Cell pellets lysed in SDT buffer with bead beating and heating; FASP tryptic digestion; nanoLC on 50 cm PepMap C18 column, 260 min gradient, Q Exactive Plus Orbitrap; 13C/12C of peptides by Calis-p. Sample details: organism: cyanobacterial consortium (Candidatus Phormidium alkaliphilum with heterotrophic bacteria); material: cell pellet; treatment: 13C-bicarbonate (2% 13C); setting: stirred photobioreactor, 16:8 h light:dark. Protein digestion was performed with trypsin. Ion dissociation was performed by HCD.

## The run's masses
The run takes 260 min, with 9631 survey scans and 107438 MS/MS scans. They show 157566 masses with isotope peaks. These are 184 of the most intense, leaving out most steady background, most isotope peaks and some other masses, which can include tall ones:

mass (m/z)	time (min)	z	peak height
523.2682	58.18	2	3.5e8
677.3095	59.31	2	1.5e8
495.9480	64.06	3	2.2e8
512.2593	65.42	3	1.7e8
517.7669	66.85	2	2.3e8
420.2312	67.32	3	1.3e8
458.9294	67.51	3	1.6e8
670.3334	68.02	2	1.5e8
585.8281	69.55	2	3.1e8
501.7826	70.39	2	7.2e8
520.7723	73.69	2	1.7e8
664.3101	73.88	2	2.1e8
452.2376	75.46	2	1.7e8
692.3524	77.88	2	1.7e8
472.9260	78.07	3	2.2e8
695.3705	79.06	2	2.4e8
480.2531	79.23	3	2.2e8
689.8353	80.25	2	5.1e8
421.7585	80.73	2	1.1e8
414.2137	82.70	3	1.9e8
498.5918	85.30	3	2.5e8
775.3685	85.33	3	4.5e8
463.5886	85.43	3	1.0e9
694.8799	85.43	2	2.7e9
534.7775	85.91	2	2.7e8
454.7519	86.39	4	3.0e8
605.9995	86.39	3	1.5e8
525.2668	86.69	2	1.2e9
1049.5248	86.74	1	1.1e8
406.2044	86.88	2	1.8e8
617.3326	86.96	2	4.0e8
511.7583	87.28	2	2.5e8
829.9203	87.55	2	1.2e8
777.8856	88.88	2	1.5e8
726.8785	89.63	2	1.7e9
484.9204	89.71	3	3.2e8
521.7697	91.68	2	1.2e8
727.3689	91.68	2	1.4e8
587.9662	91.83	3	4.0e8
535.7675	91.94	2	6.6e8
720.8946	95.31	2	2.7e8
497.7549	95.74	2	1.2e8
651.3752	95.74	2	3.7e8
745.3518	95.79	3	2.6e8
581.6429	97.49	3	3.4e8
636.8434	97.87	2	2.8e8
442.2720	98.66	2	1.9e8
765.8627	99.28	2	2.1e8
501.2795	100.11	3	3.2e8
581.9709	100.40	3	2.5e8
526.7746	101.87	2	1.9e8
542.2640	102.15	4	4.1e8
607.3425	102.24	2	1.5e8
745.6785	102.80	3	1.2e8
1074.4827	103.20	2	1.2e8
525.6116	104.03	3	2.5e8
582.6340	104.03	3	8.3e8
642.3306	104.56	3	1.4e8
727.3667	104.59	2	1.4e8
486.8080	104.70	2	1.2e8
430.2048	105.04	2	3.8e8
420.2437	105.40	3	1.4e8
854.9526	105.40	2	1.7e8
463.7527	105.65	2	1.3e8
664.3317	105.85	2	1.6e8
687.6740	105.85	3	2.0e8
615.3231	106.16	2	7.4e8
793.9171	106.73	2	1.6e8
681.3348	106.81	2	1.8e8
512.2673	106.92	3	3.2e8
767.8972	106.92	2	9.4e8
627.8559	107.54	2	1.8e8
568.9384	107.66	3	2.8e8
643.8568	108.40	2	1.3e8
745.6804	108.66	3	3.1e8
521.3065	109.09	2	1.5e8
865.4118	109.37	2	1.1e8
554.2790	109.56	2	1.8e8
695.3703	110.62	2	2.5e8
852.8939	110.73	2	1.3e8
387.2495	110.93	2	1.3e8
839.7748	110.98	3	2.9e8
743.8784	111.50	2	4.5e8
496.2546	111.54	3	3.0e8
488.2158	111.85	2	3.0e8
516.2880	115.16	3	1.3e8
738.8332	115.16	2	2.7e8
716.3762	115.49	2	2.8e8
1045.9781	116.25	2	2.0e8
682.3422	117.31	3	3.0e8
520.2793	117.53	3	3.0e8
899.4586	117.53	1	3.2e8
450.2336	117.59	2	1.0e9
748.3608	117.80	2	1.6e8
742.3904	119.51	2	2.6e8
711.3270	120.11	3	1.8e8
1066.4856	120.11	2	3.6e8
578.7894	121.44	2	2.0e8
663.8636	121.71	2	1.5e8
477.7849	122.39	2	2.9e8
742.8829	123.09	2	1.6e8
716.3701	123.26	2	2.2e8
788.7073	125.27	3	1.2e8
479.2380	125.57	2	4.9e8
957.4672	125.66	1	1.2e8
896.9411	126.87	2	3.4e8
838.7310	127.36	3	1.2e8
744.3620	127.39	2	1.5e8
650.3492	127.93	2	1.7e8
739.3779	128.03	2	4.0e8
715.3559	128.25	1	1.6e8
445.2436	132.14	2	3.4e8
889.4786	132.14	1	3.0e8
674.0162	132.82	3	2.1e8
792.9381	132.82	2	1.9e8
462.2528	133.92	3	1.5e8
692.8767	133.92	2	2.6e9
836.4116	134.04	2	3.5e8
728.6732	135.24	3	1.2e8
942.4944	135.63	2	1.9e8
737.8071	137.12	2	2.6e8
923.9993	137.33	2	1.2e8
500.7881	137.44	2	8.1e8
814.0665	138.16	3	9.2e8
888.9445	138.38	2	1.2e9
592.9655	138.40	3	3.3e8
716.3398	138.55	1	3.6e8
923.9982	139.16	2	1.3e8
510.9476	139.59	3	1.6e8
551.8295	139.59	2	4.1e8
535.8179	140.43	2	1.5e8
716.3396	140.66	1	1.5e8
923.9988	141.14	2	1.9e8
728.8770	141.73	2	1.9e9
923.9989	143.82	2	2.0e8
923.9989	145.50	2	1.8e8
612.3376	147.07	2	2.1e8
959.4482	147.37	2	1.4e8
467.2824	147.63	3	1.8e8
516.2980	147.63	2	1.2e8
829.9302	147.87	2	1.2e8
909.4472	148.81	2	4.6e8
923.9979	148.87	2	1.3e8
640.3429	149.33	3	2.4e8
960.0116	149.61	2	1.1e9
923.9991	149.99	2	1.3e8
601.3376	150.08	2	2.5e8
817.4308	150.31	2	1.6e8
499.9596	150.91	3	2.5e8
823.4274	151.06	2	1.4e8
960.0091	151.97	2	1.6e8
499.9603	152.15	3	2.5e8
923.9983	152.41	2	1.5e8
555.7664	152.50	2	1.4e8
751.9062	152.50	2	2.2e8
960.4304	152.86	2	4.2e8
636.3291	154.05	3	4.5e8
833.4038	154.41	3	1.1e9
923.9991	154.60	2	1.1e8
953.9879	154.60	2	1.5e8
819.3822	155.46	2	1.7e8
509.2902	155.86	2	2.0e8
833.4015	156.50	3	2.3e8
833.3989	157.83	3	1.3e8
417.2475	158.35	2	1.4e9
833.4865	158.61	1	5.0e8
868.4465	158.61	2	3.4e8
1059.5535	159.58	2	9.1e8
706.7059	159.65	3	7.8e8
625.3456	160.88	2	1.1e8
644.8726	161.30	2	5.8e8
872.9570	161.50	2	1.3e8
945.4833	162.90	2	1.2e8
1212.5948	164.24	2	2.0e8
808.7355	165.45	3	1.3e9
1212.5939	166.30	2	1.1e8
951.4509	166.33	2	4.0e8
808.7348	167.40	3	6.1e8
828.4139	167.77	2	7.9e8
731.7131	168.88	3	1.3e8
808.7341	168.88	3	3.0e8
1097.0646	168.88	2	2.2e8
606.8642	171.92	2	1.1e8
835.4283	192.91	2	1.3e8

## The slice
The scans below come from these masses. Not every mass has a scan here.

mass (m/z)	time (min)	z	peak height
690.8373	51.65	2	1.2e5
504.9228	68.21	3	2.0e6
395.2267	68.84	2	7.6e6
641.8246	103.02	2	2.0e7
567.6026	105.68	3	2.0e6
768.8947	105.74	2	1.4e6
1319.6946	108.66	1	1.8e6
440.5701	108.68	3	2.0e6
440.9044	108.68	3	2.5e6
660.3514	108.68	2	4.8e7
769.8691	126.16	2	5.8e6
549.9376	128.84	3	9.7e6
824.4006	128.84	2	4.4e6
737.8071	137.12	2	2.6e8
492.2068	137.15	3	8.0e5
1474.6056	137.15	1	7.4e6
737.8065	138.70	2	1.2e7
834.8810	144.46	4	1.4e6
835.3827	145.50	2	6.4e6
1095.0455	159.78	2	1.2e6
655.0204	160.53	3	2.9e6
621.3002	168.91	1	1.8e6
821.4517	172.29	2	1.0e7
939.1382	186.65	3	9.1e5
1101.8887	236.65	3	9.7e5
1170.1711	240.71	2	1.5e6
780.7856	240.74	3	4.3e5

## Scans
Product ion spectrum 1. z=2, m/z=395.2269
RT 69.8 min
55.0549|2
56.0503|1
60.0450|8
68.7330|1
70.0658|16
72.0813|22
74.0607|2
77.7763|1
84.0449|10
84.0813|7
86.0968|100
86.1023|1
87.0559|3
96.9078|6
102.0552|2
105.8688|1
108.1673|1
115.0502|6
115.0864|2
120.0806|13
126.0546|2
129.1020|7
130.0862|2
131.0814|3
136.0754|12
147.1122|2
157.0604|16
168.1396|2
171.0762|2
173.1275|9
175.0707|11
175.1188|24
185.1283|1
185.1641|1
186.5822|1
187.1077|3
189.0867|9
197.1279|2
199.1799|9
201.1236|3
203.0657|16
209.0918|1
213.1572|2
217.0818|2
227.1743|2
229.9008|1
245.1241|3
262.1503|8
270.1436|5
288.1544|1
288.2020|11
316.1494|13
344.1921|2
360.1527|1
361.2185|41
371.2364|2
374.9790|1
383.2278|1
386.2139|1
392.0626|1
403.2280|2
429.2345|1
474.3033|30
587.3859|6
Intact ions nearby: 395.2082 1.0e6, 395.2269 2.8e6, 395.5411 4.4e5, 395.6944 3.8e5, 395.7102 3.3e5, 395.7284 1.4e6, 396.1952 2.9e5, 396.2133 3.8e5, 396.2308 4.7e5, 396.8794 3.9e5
ID: SDLIVSR (prob. 98%)
Interpreted peaks: 86.10 = Imm-L/I | 361.22 = y3 | 474.30 = y4 | 175.12 = y1 | 72.08 = Imm-V | 203.07 = b2 | 316.15 = b3 | 175.07 = a2 | 199.18 = int. LI-CO | 262.15 = y2 | 60.05 = a1 | 587.39 = y5 | 245.12 = y2-NH3 | 187.11 = int. VS | 227.17 = int. LI | 213.16 = int. IV | 344.19 = y3-NH3 | 185.16 = int. IV-CO | 429.23 = b4 | 288.15 = a3

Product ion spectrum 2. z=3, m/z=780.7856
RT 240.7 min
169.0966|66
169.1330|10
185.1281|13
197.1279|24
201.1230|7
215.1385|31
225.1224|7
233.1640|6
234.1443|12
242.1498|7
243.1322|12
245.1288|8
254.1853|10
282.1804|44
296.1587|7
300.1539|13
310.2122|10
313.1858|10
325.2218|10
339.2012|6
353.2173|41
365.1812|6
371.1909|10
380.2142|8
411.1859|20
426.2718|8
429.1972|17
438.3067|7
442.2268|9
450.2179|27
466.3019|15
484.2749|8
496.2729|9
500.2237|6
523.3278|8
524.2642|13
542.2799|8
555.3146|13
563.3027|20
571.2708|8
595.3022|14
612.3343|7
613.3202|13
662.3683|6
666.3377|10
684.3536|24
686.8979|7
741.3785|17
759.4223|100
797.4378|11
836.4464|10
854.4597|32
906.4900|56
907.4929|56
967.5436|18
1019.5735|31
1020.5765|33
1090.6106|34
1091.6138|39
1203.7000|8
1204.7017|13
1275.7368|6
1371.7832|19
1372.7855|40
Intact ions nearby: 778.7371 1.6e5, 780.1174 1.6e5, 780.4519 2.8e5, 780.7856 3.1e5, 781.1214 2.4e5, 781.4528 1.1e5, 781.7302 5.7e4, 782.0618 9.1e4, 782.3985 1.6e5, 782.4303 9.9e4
ID: EVAEIAALGIPAIALFPVISESK isolated at M+2 (prob. 99%)
Interpreted peaks: 759.42 = y7 | 169.10 = int. PA | 907.49 = y8 isotope | 906.49 = y8 | 282.18 = int. IPA | 353.22 = int. PAIA | 1372.79 = y13 isotope | 1091.61 = y10 isotope | 1090.61 = y10 | 1020.58 = y9 isotope | 854.46 = b9 | 215.14 = int. EI-CO | 1019.57 = y9 | 450.22 = y4 | 684.35 = b7 | 197.13 = int. PV | 411.19 = b4-H2O | 563.30 = y5 | 1371.78 = y13 | 967.54 = b10 | 429.20 = b4 | 466.30 = int. PAIAL | 595.30 = b6-H2O | 613.32 = b6 | 524.26 = b5-H2O | 1204.70 = y11 isotope | 300.15 = b3 | 185.13 = int. IA | 234.14 = y2 | 243.13 = int. EI | 797.44 = b8 | 310.21 = int. PVI | 666.34 = b7-H2O | 169.13 = int. PV-CO | 836.45 = b9-H2O | 313.19 = int. AALG | 542.28 = b5 | 1203.70 = y11 | 380.21 = y7(2+) | 245.13 = int. FP | 201.12 = a2 | 225.12 = int. EI-H2O | 242.15 = int. ALG | 662.37 = y6 | 339.20 = int. GIPA

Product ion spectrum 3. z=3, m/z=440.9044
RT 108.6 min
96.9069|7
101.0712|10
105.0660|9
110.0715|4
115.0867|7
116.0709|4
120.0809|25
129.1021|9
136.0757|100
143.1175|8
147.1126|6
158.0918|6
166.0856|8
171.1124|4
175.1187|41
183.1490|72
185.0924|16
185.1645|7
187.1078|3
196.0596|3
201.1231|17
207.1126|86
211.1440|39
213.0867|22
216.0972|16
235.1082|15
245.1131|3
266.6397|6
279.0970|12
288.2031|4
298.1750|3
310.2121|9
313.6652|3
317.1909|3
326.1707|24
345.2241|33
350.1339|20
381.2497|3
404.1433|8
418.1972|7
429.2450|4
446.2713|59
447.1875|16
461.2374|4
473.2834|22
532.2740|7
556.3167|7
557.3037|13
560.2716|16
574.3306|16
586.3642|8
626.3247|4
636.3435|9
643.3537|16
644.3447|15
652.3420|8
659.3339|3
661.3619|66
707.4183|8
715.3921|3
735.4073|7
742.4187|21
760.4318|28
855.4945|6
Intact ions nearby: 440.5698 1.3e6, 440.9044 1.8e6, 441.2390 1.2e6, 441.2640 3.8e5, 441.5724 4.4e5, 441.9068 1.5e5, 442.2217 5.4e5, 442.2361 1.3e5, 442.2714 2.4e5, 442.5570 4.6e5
ID: AYDPIVSQTGLR isolated at M+1 (prob. 99%)
Interpreted peaks: 136.08 = Imm-Y | 207.11 = a2 | 183.15 = int. PI-CO | 661.36 = y6 | 446.27 = y4 | 175.12 = y1 | 211.14 = int. PI | 345.22 = y3 | 760.43 = y7 | 326.17 = int. DPI | 213.09 = int. DP | 742.42 = y7-H2O | 350.13 = b3 | 574.33 = y5 | 185.09 = int. DP-CO | 643.35 = y6-H2O | 560.27 = b5 | 447.19 = b4 | 216.10 = int. SQ | 235.11 = b2 | 557.30 = y5-NH3 | 279.10 = int. YD | 101.07 = Imm-Q | 310.21 = int. PIV | 143.12 = int. GL-CO | 532.27 = a5 | 556.32 = y5-H2O | 158.09 = y1-NH3 | 171.11 = int. GL | 429.25 = y4-NH3 | 288.20 = y2 | 187.11 = int. VS | 659.33 = b6

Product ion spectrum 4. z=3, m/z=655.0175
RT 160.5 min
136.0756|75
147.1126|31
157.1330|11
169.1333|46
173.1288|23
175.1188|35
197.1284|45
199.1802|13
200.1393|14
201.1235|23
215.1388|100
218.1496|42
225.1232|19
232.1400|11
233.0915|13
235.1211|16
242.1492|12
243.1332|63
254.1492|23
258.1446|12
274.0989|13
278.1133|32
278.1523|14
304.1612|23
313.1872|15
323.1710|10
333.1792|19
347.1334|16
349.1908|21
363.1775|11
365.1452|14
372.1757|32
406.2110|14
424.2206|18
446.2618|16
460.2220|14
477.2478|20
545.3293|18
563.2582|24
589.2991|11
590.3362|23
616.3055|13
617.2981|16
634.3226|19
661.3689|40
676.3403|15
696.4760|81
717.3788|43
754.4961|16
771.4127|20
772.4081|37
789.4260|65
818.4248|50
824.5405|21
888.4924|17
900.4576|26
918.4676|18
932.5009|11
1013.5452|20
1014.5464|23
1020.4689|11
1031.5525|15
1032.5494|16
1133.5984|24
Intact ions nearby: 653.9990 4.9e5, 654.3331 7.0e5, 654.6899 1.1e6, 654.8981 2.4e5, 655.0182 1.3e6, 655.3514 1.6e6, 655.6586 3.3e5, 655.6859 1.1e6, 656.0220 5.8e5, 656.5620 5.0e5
ID: YNSLGVPVGSTVQAIQAMK (prob. 99%)
Interpreted peaks: 136.08 = Imm-Y | 789.43 = y7 | 661.37 = y6 | 772.41 = y7-NH3 | 278.11 = b2 | 147.11 = y1 | 1133.60 = y11 | 590.34 = y5 | 254.15 = int. GVP | 349.19 = y3 | 477.25 = y4 | 634.32 = b6 | 888.49 = y8 | 617.30 = b6-NH3 | 347.13 = b3-H2O | 313.19 = int. QAI | 460.22 = b4-H2O | 278.15 = y2 | 365.15 = b3 | 616.31 = b6-H2O | 258.14 = int. SLG

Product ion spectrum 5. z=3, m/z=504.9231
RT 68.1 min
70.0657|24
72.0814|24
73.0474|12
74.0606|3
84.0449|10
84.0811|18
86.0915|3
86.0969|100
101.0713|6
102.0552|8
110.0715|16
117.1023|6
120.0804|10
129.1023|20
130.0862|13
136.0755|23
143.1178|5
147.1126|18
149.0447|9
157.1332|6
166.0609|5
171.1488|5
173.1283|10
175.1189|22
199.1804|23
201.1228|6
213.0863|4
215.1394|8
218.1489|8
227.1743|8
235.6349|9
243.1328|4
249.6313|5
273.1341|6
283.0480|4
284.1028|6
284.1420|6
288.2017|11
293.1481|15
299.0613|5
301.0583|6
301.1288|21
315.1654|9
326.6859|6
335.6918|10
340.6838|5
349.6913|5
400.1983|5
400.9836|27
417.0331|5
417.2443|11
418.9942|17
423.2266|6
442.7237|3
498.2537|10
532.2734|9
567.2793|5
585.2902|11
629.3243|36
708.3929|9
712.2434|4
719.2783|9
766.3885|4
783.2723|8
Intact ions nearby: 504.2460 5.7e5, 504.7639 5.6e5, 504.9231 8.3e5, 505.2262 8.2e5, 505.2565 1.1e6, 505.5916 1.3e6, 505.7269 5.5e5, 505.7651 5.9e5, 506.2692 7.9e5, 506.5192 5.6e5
ID: FRGHSLADPDELR (prob. 99%)
Interpreted peaks: 86.10 = Imm-L/I | 629.32 = y5 | 70.07 = Imm-P | 175.12 = y1 | 110.07 = Imm-H | 293.15 = b5(2+) | 417.24 = y3 | 585.29 = b5 | 288.20 = y2 | 173.13 = int. SL-CO | 498.25 = b4 | 84.04 = Imm-E-H2O | 120.08 = Imm-F | 315.17 = y5(2+) | 532.27 = y4 | 215.14 = int. EL-CO | 102.06 = Imm-E | 284.14 = b5-H2O(2+) | 201.12 = int. SL | 567.28 = b5-H2O | 340.68 = b6-H2O(2+) | 249.63 = b4(2+) | 349.69 = b6(2+) | 213.09 = int. DP | 243.13 = int. EL | 442.72 = b8(2+)

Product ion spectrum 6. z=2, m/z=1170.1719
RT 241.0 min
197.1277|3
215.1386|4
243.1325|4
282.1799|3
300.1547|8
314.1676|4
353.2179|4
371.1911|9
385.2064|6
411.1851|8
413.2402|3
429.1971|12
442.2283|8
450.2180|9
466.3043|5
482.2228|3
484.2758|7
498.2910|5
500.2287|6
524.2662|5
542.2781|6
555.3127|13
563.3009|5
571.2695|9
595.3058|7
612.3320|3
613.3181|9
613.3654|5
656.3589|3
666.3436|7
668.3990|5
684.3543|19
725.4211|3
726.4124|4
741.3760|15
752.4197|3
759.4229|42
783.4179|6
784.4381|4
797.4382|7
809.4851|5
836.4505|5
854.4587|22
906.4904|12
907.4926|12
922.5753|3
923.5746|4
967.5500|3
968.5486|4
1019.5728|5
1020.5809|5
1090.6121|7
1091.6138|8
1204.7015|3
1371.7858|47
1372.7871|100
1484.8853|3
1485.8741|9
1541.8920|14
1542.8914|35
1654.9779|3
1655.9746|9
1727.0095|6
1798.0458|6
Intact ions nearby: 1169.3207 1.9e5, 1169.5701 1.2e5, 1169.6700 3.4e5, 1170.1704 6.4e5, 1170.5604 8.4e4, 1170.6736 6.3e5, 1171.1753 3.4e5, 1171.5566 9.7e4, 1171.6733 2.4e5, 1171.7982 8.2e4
ID: EVAEIAALGIPAIALFPVISESK isolated at M+1 (prob. 99%)
Interpreted peaks: 1372.79 = y13 isotope | 1371.79 = y13 | 759.42 = y7 | 1542.89 = y15 isotope | 854.46 = b9 | 684.35 = b7 | 1541.89 = y15 | 907.49 = y8 isotope | 429.20 = b4 | 906.49 = y8 | 1655.97 = y16 isotope | 613.32 = b6 | 450.22 = y4 | 300.15 = b3 | 1091.61 = y10 isotope | 411.19 = b4-H2O | 595.31 = b6-H2O | 797.44 = b8 | 1090.61 = y10 | 666.34 = b7-H2O | 542.28 = b5 | 385.21 = int. AEIA | 613.37 = int. PAIALF | 836.45 = b9-H2O | 563.30 = y5 | 524.27 = b5-H2O | 466.30 = int. PAIAL | 1020.58 = y9 isotope | 1019.57 = y9 | 968.55 = b10 isotope | 314.17 = int. AEI | 353.22 = int. PAIA | 215.14 = int. EI-CO | 243.13 = int. EI | 413.24 = int. VAEI | 967.55 = b10 | 282.18 = int. IPA | 656.36 = a7 | 197.13 = int. PV | 1654.98 = y16

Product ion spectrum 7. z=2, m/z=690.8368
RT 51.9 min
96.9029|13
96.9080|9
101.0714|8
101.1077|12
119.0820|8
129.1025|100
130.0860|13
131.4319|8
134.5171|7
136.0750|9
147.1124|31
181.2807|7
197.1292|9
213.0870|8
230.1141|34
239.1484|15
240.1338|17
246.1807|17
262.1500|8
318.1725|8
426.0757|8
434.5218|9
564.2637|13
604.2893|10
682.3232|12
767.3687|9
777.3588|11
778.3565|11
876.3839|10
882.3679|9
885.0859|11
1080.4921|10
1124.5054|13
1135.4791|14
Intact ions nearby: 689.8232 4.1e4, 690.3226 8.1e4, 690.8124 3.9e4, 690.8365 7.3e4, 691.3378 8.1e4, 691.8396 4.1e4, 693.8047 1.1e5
ID: KQIEDYDQDVK (prob. 99%)
Interpreted peaks: 129.10 = y1-H2O | 147.11 = y1 | 246.18 = y2 | 240.13 = b2-NH3 | 239.15 = b2-H2O | 1135.48 = b9 | 130.09 = y1-NH3 | 1124.51 = y9 | 682.32 = precursor-NH3(2+) | 101.11 = a1 | 604.29 = y5 | 136.08 = Imm-Y | 882.37 = y7 | 101.07 = Imm-Q

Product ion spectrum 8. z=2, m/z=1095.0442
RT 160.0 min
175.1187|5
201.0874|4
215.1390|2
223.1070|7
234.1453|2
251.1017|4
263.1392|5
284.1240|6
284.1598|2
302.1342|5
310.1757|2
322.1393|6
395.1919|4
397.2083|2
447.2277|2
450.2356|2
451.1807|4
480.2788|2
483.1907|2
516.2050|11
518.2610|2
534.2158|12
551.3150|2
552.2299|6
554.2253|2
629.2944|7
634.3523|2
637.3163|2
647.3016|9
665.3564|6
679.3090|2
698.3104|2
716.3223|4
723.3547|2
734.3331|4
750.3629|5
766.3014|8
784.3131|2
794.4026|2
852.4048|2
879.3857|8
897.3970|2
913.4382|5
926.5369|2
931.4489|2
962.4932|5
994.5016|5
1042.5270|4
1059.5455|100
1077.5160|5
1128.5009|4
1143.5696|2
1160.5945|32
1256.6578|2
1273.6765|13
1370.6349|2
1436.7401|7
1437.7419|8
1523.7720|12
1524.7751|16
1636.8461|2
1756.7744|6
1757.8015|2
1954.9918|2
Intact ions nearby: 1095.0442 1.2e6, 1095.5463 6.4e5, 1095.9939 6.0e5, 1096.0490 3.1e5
ID: SYAETISYLTPPAENAGLYK isolated at M+1 (prob. 99%)
Interpreted peaks: 1059.55 = y10 | 1160.59 = y11 | 1524.78 = y14 isotope | 1273.68 = y12 | 1523.77 = y14 | 534.22 = b5-H2O | 647.30 = b6-H2O | 1437.74 = y13 isotope | 1436.74 = y13 | 223.11 = a2 | 665.36 = y6 | 552.23 = b5 | 322.14 = b3 | 284.12 = int. AET-H2O | 962.49 = y9 | 302.13 = int. AET | 451.18 = b4 | 251.10 = b2 | 734.33 = b7-H2O | 395.19 = int. PPAE | 1042.53 = y10-NH3 | 201.09 = int. AE | 794.40 = y7 | 1143.57 = y11-NH3 | 551.32 = y5 | 897.40 = b8-H2O | 480.28 = y4 | 215.14 = int. TI | 310.18 = y2 | 1636.85 = y15 | 1256.66 = y12-NH3

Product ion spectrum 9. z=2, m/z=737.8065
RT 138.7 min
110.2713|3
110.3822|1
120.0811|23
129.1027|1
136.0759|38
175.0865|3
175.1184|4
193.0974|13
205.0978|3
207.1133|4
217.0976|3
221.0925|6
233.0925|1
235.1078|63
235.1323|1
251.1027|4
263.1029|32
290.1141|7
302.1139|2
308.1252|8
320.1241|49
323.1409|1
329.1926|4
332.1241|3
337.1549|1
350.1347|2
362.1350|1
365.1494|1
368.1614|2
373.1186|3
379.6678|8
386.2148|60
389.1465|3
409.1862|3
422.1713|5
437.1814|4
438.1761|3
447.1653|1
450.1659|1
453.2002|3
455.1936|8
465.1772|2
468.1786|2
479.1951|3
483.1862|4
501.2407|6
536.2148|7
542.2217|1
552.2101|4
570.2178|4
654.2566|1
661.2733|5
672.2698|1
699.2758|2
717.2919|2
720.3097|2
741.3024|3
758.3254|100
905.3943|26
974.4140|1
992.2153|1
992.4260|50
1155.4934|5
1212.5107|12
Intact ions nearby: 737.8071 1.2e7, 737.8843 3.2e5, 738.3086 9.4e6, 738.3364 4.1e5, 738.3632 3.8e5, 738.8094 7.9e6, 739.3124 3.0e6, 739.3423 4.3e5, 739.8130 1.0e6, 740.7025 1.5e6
ID: DFGYSFPC(+57.02)DGPGR (prob. 99%)
Interpreted peaks: 758.33 = y7 | 235.11 = a2 | 386.21 = y4 | 992.43 = y9 | 320.12 = b3 | 136.08 = Imm-Y | 263.10 = b2 | 905.39 = y8 | 120.08 = Imm-F | 193.10 = int. GY-CO | 1212.51 = y11 | 379.67 = y7(2+) | 455.19 = a4 | 308.13 = int. GYS | 290.11 = int. GYS-H2O | 501.24 = y5 | 221.09 = int. GY | 1155.49 = y10 | 661.27 = y6 | 552.21 = b5-H2O | 483.19 = b4 | 329.19 = y3 | 570.22 = b5 | 175.12 = y1 | 251.10 = int. YS | 205.10 = int. FG | 373.12 = int. PC(+57.02)D | 453.20 = y8(2+) | 741.30 = y7-NH3 | 302.11 = b3-H2O | 368.16 = int. FGY | 699.28 = b6-H2O | 465.18 = b4-H2O | 717.29 = b6 | 233.09 = int. YS-H2O | 974.41 = y9-H2O | 542.22 = a5

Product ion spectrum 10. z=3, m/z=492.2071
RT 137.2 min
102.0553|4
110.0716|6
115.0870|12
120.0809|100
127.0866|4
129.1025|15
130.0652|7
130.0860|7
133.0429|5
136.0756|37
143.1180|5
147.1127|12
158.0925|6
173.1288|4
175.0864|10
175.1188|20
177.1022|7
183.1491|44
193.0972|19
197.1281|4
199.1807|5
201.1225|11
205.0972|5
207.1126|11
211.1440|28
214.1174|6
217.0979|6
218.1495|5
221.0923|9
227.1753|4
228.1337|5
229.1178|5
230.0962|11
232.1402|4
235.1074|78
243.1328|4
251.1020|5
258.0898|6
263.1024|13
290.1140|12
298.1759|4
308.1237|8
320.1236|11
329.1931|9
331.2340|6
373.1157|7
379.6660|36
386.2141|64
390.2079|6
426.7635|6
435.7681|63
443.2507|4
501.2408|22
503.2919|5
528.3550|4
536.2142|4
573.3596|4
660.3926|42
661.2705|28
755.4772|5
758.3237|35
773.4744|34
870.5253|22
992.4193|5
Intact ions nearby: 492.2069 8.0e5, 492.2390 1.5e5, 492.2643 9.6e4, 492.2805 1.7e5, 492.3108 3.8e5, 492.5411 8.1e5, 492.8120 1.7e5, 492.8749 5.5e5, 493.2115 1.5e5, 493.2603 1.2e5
The same neutral mass as scan 9, at another charge, but 2 min earlier. The peaks in common include scan 9's y1, y3, y4, y5, y6, y7, y7(2+) and y9.
ID: DFGYSFPC(+57.02)DGPGR (prob. 99%)
Interpreted peaks: 120.08 = Imm-F | 235.11 = a2 | 386.21 = y4 | 136.08 = Imm-Y | 379.67 = y7(2+) | 758.32 = y7 | 661.27 = y6 | 501.24 = y5 | 175.12 = y1 | 193.10 = int. GY-CO | 263.10 = b2 | 290.11 = int. GYS-H2O | 320.12 = b3 | 230.10 = int. PC(+57.02)-CO | 221.09 = int. GY | 329.19 = y3 | 308.12 = int. GYS | 177.10 = int. FG-CO | 373.12 = int. PC(+57.02)D | 258.09 = int. PC(+57.02) | 158.09 = y1-NH3 | 251.10 = int. YS | 205.10 = int. FG | 992.42 = y9 | 133.04 = Imm-C(cam) | 232.14 = y2

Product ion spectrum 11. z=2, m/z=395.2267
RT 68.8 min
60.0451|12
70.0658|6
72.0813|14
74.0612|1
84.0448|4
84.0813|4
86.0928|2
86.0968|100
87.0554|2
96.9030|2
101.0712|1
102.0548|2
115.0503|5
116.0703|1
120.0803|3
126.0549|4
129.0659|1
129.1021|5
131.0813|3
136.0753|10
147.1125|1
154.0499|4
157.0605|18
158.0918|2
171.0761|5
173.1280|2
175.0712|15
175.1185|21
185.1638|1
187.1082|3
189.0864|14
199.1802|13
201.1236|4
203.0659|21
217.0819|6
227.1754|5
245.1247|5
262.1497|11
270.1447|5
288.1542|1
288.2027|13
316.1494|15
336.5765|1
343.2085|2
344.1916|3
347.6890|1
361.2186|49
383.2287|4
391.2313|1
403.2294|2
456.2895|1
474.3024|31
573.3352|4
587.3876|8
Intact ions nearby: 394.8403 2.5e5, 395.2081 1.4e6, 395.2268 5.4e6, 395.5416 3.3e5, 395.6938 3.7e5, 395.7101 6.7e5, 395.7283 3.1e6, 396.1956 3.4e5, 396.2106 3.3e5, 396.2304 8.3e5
The same precursor as scan 1. The peaks in common include scan 1's b2, b3, y1, y2, y3, y4 and y5.
ID: SDLIVSR (prob. 99%)
Interpreted peaks: 86.10 = Imm-L/I | 361.22 = y3 | 474.30 = y4 | 203.07 = b2 | 175.12 = y1 | 316.15 = b3 | 175.07 = a2 | 72.08 = Imm-V | 199.18 = int. LI-CO | 60.05 = a1 | 262.15 = y2 | 587.39 = y5 | 245.12 = y2-NH3 | 227.18 = int. LI | 344.19 = y3-NH3 | 187.11 = int. VS | 343.21 = y3-H2O | 158.09 = y1-NH3 | 288.15 = a3 | 456.29 = y4-H2O

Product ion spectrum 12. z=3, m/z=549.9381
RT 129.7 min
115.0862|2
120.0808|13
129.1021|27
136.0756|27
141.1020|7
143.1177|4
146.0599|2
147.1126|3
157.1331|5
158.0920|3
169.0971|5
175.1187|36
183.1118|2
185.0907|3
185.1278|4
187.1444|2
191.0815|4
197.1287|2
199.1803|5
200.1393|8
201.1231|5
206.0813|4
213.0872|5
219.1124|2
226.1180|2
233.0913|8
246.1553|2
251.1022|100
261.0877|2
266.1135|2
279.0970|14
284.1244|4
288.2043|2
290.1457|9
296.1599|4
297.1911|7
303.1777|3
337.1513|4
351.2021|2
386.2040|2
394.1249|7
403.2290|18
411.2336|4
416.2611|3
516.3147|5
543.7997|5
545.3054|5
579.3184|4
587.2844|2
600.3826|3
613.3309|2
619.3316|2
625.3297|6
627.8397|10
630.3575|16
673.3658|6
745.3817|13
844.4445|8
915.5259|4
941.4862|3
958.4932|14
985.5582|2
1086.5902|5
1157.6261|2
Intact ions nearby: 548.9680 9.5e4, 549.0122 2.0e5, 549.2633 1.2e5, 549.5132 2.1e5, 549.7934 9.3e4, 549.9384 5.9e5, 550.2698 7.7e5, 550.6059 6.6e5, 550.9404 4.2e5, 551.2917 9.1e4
ID: DYDPAKNVDNLLDR (prob. 99%)
Interpreted peaks: 251.10 = a2 | 175.12 = y1 | 136.08 = Imm-Y | 403.23 = y3 | 630.36 = y5 | 279.10 = b2 | 958.49 = y8 | 745.38 = y6 | 627.84 = y11(2+) | 290.15 = y2 | 200.14 = int. AK | 844.44 = y7 | 141.10 = int. PA-CO | 297.19 = int. PAK | 394.12 = b3 | 625.33 = int. PAKNVD | 516.31 = y4 | 169.10 = int. PA | 543.80 = y9(2+) | 213.09 = int. DP | 1086.59 = y9 | 411.23 = int. PAKN | 284.12 = int. DPA | 579.32 = y10(2+) | 158.09 = y1-NH3 | 185.09 = int. DP-CO | 619.33 = y11-NH3(2+) | 613.33 = y5-NH3 | 386.20 = y3-NH3 | 1157.63 = y10 | 261.09 = b2-H2O

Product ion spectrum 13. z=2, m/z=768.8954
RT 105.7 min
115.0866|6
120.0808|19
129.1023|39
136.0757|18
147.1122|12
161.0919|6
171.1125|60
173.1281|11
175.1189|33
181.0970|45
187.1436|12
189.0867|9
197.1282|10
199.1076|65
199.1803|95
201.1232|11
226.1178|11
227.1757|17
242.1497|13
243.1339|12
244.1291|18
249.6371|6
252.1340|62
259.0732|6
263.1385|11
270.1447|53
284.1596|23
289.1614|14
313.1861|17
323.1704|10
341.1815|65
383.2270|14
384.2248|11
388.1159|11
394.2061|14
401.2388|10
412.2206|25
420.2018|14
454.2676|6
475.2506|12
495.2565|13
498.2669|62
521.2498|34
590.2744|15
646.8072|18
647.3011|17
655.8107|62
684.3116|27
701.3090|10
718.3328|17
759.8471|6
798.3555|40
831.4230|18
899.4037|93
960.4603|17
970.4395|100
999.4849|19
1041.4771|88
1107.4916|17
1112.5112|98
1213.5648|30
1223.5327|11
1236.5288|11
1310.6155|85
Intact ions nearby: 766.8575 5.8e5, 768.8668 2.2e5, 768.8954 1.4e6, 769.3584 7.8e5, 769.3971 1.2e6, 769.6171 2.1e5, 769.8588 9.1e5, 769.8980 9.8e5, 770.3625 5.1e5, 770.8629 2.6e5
ID: IIPTAAATNYTMNR (prob. 99%)
Interpreted peaks: 970.44 = y8 | 1112.51 = y10 | 199.18 = a2 | 899.40 = y7 | 1041.48 = y9 | 1310.62 = y12 | 341.18 = int. PTAA | 199.11 = int. PT | 252.13 = int. PTA-H2O | 655.81 = y12(2+) | 171.11 = int. PT-CO | 270.14 = int. PTA | 181.10 = int. PT-H2O | 798.36 = y6 | 521.25 = y4 | 175.12 = y1 | 1213.56 = y11 | 684.31 = y5 | 412.22 = int. PTAAA | 136.08 = Imm-Y | 646.81 = y12-H2O(2+) | 244.13 = int. TAA | 227.18 = b2 | 647.30 = y12-NH3(2+) | 289.16 = y2 | 383.23 = int. IPTA | 420.20 = y3 | 226.12 = int. TAA-H2O

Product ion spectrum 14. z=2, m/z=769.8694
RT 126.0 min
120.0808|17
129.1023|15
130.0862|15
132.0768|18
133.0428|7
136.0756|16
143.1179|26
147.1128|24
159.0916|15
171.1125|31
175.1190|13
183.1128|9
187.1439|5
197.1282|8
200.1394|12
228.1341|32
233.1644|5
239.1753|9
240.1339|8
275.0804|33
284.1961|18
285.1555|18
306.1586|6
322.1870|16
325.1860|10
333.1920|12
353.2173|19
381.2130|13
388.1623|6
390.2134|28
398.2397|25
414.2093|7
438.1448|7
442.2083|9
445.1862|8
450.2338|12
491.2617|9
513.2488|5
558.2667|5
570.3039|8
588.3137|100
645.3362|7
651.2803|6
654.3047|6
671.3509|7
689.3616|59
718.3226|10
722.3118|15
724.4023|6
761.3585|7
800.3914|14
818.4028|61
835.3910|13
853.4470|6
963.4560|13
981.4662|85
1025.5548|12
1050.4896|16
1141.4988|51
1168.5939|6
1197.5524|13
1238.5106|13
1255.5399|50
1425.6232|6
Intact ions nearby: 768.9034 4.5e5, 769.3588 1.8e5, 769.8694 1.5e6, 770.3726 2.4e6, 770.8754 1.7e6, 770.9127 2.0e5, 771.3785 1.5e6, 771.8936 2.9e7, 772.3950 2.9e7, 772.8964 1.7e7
ID: LGINC(+57.02)YETPTGWK (prob. 99%)
Interpreted peaks: 588.31 = y5 | 981.47 = y8 | 818.40 = y7 | 689.36 = y6 | 1141.50 = y9 | 1255.54 = y10 | 275.08 = int. NC(+57.02) | 228.13 = int. IN | 171.11 = b2 | 390.21 = y3 | 143.12 = a2 | 398.24 = b4 | 147.11 = y1 | 284.20 = b3 | 285.16 = int. GIN | 136.08 = Imm-Y | 130.09 = y1-NH3 | 159.09 = Imm-W | 129.10 = y1-H2O | 800.39 = y7-H2O | 381.21 = b4-NH3 | 963.46 = y8-H2O | 1238.51 = y10-NH3 | 333.19 = y2 | 200.14 = int. IN-CO | 442.21 = int. PTGW | 491.26 = y4 | 570.30 = y5-H2O | 445.19 = int. GINC(+57.02) | 761.36 = precursor-NH3(2+) | 438.14 = int. NC(+57.02)Y | 671.35 = y6-H2O | 133.04 = Imm-C(cam) | 388.16 = int. INC(+57.02) | 558.27 = b5

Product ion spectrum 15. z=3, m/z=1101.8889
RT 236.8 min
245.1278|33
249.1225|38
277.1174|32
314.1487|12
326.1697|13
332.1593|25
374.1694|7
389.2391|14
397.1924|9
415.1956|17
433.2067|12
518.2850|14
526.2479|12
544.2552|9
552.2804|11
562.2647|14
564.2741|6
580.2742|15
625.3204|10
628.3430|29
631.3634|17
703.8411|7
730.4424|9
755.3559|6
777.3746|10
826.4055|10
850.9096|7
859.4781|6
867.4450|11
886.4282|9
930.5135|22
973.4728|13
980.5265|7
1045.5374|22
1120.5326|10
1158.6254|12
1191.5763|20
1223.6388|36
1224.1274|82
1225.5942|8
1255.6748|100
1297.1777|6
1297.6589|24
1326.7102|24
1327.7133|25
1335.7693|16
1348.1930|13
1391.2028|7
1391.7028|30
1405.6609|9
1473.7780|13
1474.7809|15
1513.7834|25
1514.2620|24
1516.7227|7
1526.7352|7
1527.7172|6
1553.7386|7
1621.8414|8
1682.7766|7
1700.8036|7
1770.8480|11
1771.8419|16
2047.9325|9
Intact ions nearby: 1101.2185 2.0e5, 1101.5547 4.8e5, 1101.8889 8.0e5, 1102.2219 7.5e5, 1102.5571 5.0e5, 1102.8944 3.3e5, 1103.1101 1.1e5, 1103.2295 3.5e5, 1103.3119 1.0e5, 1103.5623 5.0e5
ID: FQ(+0.98)PFSTFPASDRDLAFFAPIDAEVLELEK isolated at M+2 (prob. 80%); else FQPFSTFPASDRDLAFFAPIDAEVLELEK isolated at M+3 (prob. 10%)
A deamidated peptide is hard to tell from a heavier isotope of the unmodified one.
Interpreted peaks (top candidate): 1255.67 = y11 | 249.12 = a2 | 1223.64 = y22(2+) | 277.12 = b2 | 1391.70 = y25(2+) isotope | 628.34 = y11(2+) | 1327.71 = y12 isotope | 332.16 = int. PFS | 1326.71 = y12 | 1045.54 = y9 | 930.51 = y8 | 631.36 = y5 | 580.27 = int. PFSTF | 1474.78 = y13 isotope | 389.24 = y3 | 518.29 = y4 | 326.17 = int. PID | 1473.78 = y13 | 314.15 = int. PFS-H2O | 526.25 = int. PIDAE | 433.21 = int. PFST | 1158.63 = y10 | 625.32 = int. PIDAEV | 1120.53 = b20-NH3(2+) | 730.44 = y6 | 374.17 = b3 | 1391.20 = y25(2+) | 859.48 = y7 | 1297.18 = y23(2+)

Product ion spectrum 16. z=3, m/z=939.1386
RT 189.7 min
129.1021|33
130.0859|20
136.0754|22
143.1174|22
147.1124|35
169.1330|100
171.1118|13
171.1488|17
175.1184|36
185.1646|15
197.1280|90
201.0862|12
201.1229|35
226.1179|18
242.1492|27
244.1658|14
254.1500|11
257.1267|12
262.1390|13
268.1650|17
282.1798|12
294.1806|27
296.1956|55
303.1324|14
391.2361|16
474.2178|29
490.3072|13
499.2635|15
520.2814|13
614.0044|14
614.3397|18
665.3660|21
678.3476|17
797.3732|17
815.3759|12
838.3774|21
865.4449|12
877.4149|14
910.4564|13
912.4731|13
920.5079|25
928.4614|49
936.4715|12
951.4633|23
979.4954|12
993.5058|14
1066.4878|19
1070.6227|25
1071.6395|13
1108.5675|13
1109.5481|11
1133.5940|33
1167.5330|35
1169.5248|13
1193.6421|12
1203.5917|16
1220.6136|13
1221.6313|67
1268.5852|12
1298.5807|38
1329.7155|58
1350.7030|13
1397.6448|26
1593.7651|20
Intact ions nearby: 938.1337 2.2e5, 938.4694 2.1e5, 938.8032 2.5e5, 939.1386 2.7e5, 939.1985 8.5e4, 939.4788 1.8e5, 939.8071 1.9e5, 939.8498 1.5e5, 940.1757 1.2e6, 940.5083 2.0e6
ID: EVAENKELP(+15.99)PVPVVMTDLC(+57.02)SAEMIK (prob. 45%); else EVAENKELPP(+15.99)VPVVMTDLC(+57.02)SAEMIK (prob. 45%)
Same sequence; the site is what is uncertain.
Interpreted peaks (top candidate): 296.20 = int. VPV | 1298.58 = y11 | 1167.53 = y10 | 147.11 = y1 | 201.12 = a2 | 129.10 = y1-H2O | 294.18 = int. PVP | 1397.64 = y12 | 951.46 = y8 | 838.38 = y7 | 130.09 = y1-NH3 | 1593.77 = y14 | 1066.49 = y9 | 678.35 = y6 | 391.24 = y3 | 520.28 = y4

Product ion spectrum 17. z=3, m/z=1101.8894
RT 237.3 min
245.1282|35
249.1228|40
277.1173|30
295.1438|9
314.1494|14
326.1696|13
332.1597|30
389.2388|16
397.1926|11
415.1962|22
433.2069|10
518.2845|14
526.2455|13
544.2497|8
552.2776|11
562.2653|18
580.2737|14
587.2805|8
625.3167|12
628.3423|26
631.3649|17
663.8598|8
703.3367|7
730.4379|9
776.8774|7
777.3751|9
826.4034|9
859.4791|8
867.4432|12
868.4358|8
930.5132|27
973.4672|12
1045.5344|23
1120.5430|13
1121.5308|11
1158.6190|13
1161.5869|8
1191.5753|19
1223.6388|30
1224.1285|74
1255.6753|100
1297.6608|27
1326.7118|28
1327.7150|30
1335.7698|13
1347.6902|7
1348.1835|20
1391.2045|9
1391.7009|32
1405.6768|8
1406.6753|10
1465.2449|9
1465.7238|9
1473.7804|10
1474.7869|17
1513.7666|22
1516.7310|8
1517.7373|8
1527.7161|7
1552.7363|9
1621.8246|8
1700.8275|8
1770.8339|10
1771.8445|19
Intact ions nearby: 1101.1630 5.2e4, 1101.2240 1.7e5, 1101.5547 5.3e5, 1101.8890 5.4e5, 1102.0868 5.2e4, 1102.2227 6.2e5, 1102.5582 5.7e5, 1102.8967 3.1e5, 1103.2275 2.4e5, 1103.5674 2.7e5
ID: FQ(+0.98)PFSTFPASDRDLAFFAPIDAEVLELEK isolated at M+2 (prob. 45%); else FQPFSTFPASDRDLAFFAPIDAEVLELEK isolated at M+3 (prob. 45%)
A deamidated peptide is hard to tell from a heavier isotope of the unmodified one.
Interpreted peaks (top candidate): 1255.68 = y11 | 249.12 = a2 | 245.13 = int. PF | 1391.70 = y25(2+) isotope | 1223.64 = y22(2+) | 1327.72 = y12 isotope | 332.16 = int. PFS | 277.12 = b2 | 1326.71 = y12 | 930.51 = y8 | 628.34 = y11(2+) | 1045.53 = y9 | 1348.18 = y24(2+) isotope | 1474.79 = y13 isotope | 631.36 = y5 | 389.24 = y3 | 518.28 = y4 | 580.27 = int. PFSTF | 314.15 = int. PFS-H2O | 326.17 = int. PID | 1158.62 = y10 | 1120.54 = b20-NH3(2+) | 625.32 = int. PIDAEV | 1473.78 = y13 | 433.21 = int. PFST | 730.44 = y6 | 1391.20 = y25(2+) | 295.14 = int. FF | 663.86 = y12(2+) | 859.48 = y7 | 1347.69 = y24(2+)

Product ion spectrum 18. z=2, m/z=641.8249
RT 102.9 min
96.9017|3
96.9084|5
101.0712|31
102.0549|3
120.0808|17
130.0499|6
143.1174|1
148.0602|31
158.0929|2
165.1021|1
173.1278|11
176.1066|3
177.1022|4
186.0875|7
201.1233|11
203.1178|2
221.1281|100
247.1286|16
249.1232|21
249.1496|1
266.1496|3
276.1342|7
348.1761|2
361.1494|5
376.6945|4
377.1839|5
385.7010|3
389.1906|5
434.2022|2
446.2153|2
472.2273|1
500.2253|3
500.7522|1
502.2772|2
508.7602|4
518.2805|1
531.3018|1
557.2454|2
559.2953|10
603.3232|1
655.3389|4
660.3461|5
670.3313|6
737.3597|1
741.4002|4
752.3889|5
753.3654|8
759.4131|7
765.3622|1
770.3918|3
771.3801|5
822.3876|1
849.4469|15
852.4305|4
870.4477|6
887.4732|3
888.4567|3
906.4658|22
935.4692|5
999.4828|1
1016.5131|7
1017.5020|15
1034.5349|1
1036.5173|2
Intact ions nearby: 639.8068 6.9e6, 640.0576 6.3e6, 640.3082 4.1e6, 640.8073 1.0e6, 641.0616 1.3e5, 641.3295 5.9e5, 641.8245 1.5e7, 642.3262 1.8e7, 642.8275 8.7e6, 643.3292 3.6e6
ID: TFQGPPHGITVE (prob. 99%)
Interpreted peaks: 221.13 = a2 | 101.07 = Imm-Q | 148.06 = y1 | 906.47 = y9 | 249.12 = b2 | 120.08 = Imm-F | 247.13 = y2 | 1017.50 = y10-NH3 | 849.45 = y8 | 201.12 = int. TV | 173.13 = int. TV-CO | 559.30 = b11-H2O(2+) | 186.09 = int. QG | 1016.51 = y10-H2O | 276.13 = int. FQ | 130.05 = y1-H2O | 377.18 = b3 | 935.47 = b9 | 752.39 = y7 | 389.19 = int. GPPH | 508.76 = y10-H2O(2+) | 655.34 = y6 | 888.46 = y9-H2O | 102.05 = Imm-E | 1036.52 = b10 | 158.09 = int. QG-CO | 348.18 = y3 | 502.28 = int. PPHGI | 434.20 = b4 | 822.39 = b8 | 603.32 = int. PPHGIT | 518.28 = y5 | 765.36 = b7

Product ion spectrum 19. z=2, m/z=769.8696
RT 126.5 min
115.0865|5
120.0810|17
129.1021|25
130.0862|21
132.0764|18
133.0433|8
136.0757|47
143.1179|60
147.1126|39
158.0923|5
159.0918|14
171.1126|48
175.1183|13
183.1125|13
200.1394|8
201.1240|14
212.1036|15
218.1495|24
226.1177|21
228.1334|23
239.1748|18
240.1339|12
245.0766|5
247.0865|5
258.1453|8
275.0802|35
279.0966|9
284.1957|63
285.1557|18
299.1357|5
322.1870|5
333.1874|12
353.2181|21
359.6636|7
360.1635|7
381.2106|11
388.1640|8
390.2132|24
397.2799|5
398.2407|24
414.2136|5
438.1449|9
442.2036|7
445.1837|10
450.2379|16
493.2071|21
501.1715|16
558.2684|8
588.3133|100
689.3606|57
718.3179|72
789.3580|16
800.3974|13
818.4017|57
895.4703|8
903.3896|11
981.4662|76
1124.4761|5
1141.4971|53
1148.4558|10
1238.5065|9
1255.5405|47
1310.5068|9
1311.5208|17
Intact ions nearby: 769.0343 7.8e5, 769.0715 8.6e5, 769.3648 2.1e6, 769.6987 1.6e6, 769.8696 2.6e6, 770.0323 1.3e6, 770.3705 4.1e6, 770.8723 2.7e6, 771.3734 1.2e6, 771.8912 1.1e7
The same precursor as scan 14. Shared peaks include that scan's y1, y3, y5, y6, y7, y8, y9 and y10.
ID: LGINC(+57.02)YETPTGWK (prob. 99%)
Interpreted peaks: 588.31 = y5 | 981.47 = y8 | 284.20 = b3 | 143.12 = a2 | 818.40 = y7 | 689.36 = y6 | 1141.50 = y9 | 171.11 = b2 | 1255.54 = y10 | 136.08 = Imm-Y | 147.11 = y1 | 275.08 = int. NC(+57.02) | 129.10 = y1-H2O | 398.24 = b4 | 390.21 = y3 | 228.13 = int. IN | 130.09 = y1-NH3 | 285.16 = int. GIN | 159.09 = Imm-W | 800.40 = y7-H2O | 381.21 = b4-NH3 | 445.18 = int. GINC(+57.02) | 438.14 = int. NC(+57.02)Y | 1238.51 = y10-NH3 | 200.14 = int. IN-CO | 558.27 = b5 | 388.16 = int. INC(+57.02) | 133.04 = Imm-C(cam) | 247.09 = int. NC(+57.02)-CO | 1124.48 = y9-NH3

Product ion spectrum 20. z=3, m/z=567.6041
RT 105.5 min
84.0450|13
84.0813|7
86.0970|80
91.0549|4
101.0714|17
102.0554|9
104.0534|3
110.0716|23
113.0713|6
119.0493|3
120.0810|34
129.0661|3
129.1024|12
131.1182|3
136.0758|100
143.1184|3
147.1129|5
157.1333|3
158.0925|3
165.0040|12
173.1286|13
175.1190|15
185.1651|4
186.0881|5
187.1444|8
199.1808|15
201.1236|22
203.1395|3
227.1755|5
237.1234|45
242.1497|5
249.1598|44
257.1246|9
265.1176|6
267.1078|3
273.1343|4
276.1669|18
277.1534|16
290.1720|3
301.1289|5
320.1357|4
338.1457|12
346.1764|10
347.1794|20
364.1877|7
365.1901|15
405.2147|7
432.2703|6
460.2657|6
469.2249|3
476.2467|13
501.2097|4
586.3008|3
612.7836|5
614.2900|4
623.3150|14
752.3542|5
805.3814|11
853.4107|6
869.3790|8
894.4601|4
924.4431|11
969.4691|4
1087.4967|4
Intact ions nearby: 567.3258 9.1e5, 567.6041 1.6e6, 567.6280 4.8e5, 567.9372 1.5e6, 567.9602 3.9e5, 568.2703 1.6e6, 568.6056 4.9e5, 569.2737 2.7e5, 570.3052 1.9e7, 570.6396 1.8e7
ID: YLAEHYATEFAETR (prob. 99%)
Interpreted peaks: 136.08 = Imm-Y | 86.10 = Imm-L/I | 249.16 = a2 | 120.08 = Imm-F | 110.07 = Imm-H | 276.17 = y2 | 277.15 = b2 | 175.12 = y1 | 623.32 = y5 | 84.05 = Imm-E-H2O | 476.25 = y4 | 338.15 = int. AEH | 924.44 = y8 | 102.06 = Imm-E | 405.21 = y3 | 853.41 = y7 | 301.13 = int. HY | 752.35 = y6 | 612.78 = y10(2+) | 320.14 = int. AEH-H2O | 273.13 = int. HY-CO | 501.21 = int. AEHY | 1087.50 = y9 | 614.29 = b5 | 158.09 = y1-NH3 | 267.11 = int. EH | 586.30 = a5

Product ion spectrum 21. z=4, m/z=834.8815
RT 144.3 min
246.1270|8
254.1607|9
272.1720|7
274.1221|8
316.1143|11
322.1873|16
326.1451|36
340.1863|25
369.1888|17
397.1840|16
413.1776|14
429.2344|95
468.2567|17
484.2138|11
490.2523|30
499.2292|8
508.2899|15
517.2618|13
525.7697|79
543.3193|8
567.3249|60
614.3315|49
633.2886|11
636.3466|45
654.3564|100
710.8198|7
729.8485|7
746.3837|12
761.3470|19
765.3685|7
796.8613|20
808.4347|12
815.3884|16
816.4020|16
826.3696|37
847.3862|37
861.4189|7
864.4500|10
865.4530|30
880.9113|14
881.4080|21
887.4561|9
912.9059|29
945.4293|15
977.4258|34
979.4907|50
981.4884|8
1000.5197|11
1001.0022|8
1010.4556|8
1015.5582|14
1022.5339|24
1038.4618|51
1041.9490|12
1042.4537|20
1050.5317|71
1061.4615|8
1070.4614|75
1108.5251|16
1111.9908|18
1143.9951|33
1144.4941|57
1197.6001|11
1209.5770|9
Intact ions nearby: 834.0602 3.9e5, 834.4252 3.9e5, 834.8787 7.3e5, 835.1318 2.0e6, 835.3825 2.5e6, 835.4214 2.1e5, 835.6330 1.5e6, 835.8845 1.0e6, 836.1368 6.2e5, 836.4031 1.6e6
ID: RPDVVSPGGNAFGEEMTATC(+57.02)LRDM(+15.99)DYYLR (prob. 99%)
Interpreted peaks: 654.36 = b6 | 525.77 = b11(2+) | 1070.46 = y17(2+) | 1050.53 = b11 | 567.32 = b5 | 1144.49 = y18(2+) isotope | 1038.46 = y17-CH4SO(2+) | 979.49 = b10 | 614.33 = y4 | 636.35 = b6-H2O | 847.39 = y13(2+) | 326.15 = int. PGGN | 977.43 = y15(2+) | 1144.00 = y18(2+) | 490.25 = b10(2+) | 865.45 = b9 | 912.91 = y14(2+) | 1022.53 = a11 | 881.41 = y14-CH4SO(2+) isotope | 1042.45 = y16(2+) isotope | 796.86 = y12(2+) | 761.35 = y11(2+) | 1111.99 = y18-CH4SO(2+) | 468.26 = b4 | 369.19 = b3 | 397.18 = int. PGGNA | 815.39 = y13-CH4SO(2+) | 945.43 = y15-CH4SO(2+) | 880.91 = y14-CH4SO(2+) | 517.26 = b11-NH3(2+) | 1041.95 = y16(2+) | 808.43 = b8 | 1197.60 = b12 | 316.11 = int. GEE | 254.16 = b2 | 274.12 = int. C(+57.02)L | 246.13 = int. C(+57.02)L-CO | 1061.46 = y17-H2O(2+) | 710.82 = y10(2+)

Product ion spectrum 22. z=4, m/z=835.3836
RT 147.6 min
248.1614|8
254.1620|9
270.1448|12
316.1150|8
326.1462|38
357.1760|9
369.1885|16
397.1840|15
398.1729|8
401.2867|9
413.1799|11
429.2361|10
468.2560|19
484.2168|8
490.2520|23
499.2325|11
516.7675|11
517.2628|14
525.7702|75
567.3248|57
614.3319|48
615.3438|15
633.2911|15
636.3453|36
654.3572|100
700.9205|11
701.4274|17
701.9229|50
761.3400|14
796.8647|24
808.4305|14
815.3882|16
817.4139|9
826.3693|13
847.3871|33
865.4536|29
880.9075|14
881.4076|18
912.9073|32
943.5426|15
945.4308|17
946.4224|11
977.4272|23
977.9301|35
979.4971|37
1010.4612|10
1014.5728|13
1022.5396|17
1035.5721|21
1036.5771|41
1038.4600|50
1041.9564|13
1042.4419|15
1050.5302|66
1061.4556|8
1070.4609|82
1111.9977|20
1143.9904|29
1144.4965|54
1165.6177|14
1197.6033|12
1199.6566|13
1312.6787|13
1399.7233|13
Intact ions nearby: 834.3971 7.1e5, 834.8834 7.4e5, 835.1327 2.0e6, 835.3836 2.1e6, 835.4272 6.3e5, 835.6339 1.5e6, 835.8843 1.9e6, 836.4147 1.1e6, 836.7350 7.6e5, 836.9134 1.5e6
ID: RPDVVSPGGNAFGEEMTATC(+57.02)LRDM(+15.99)DYYLR isolated at M+2 (prob. 99%)
Interpreted peaks: 654.36 = b6 | 1070.46 = y17(2+) | 525.77 = b11(2+) | 1050.53 = b11 | 567.32 = b5 | 1144.50 = y18(2+) isotope | 1038.46 = y17-CH4SO(2+) | 614.33 = y4 | 326.15 = int. PGGN | 979.50 = b10 | 636.35 = b6-H2O | 977.93 = y15(2+) isotope | 847.39 = y13(2+) | 912.91 = y14(2+) | 1143.99 = y18(2+) | 865.45 = b9 | 796.86 = y12(2+) | 490.25 = b10(2+) | 977.43 = y15(2+) | 1112.00 = y18-CH4SO(2+) | 468.26 = b4 | 881.41 = y14-CH4SO(2+) isotope | 1022.54 = a11 | 945.43 = y15-CH4SO(2+) | 815.39 = y13-CH4SO(2+) | 369.19 = b3 | 397.18 = int. PGGNA | 761.34 = y11(2+) | 880.91 = y14-CH4SO(2+) | 808.43 = b8 | 1041.96 = y16(2+) | 1197.60 = b12 | 516.77 = b11-H2O(2+) | 254.16 = b2 | 1061.46 = y17-H2O(2+) | 316.12 = int. GEE

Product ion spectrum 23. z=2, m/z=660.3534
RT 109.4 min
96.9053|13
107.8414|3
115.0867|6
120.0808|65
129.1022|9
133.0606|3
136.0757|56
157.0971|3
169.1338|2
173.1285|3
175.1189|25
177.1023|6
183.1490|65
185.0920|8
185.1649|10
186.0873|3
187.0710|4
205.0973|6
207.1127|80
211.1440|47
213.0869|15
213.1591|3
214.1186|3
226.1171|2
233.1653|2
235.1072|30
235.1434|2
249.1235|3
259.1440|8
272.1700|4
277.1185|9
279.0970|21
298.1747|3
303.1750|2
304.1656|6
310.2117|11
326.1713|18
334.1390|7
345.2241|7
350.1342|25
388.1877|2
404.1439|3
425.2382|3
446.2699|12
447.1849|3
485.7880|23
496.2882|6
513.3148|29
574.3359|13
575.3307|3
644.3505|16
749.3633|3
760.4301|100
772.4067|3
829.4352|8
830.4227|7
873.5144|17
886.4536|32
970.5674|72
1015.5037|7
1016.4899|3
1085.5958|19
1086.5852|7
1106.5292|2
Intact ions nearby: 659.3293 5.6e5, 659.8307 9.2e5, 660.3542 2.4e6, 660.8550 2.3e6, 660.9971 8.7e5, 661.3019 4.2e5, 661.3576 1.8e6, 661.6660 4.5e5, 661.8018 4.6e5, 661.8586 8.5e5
ID: AYDPIVSQTGLR (prob. 99%)
Interpreted peaks: 760.43 = y7 | 207.11 = a2 | 970.57 = y9 | 183.15 = int. PI-CO | 136.08 = Imm-Y | 211.14 = int. PI | 235.11 = b2 | 175.12 = y1 | 350.13 = b3 | 485.79 = y9(2+) | 279.10 = int. YD | 1085.60 = y10 | 326.17 = int. DPI | 873.51 = y8 | 213.09 = int. DP | 574.34 = y5 | 446.27 = y4 | 310.21 = int. PIV | 185.16 = int. IV-CO | 185.09 = int. DP-CO | 345.22 = y3 | 425.24 = int. DPIV | 213.16 = int. IV | 447.18 = b4

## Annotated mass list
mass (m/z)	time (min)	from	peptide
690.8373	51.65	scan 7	KQIEDYDQDVK
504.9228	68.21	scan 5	FRGHSLADPDELR
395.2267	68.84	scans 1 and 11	SDLIVSR
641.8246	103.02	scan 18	TFQGPPHGITVE
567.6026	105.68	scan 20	YLAEHYATEFAETR
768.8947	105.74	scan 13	IIPTAAATNYTMNR
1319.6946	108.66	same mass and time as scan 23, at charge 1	AYDPIVSQTGLR
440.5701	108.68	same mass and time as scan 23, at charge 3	AYDPIVSQTGLR
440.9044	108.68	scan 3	AYDPIVSQTGLR isolated at M+1
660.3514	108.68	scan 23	AYDPIVSQTGLR
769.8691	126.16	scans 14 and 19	LGINC(+57.02)YETPTGWK
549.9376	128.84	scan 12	DYDPAKNVDNLLDR
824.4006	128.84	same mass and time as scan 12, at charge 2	DYDPAKNVDNLLDR
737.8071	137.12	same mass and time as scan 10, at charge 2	DFGYSFPC(+57.02)DGPGR
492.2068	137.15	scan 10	DFGYSFPC(+57.02)DGPGR
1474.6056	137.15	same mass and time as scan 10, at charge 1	DFGYSFPC(+57.02)DGPGR
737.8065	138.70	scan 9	DFGYSFPC(+57.02)DGPGR
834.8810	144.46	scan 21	RPDVVSPGGNAFGEEMTATC(+57.02)LRDM(+15.99)DYYLR
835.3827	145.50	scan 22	RPDVVSPGGNAFGEEMTATC(+57.02)LRDM(+15.99)DYYLR isolated at M+2
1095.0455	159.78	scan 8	SYAETISYLTPPAENAGLYK isolated at M+1
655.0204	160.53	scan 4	YNSLGVPVGSTVQAIQAMK
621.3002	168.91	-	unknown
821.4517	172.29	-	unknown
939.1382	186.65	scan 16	EVAENKELP(+15.99)PVPVVMTDLC(+57.02)SAEMIK (site uncertain)
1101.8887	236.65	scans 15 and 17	FQ(+0.98)PFSTFPASDRDLAFFAPIDAEVLELEK isolated at M+2 (uncertain)
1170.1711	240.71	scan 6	EVAEIAALGIPAIALFPVISESK isolated at M+1
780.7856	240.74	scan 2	EVAEIAALGIPAIALFPVISESK isolated at M+2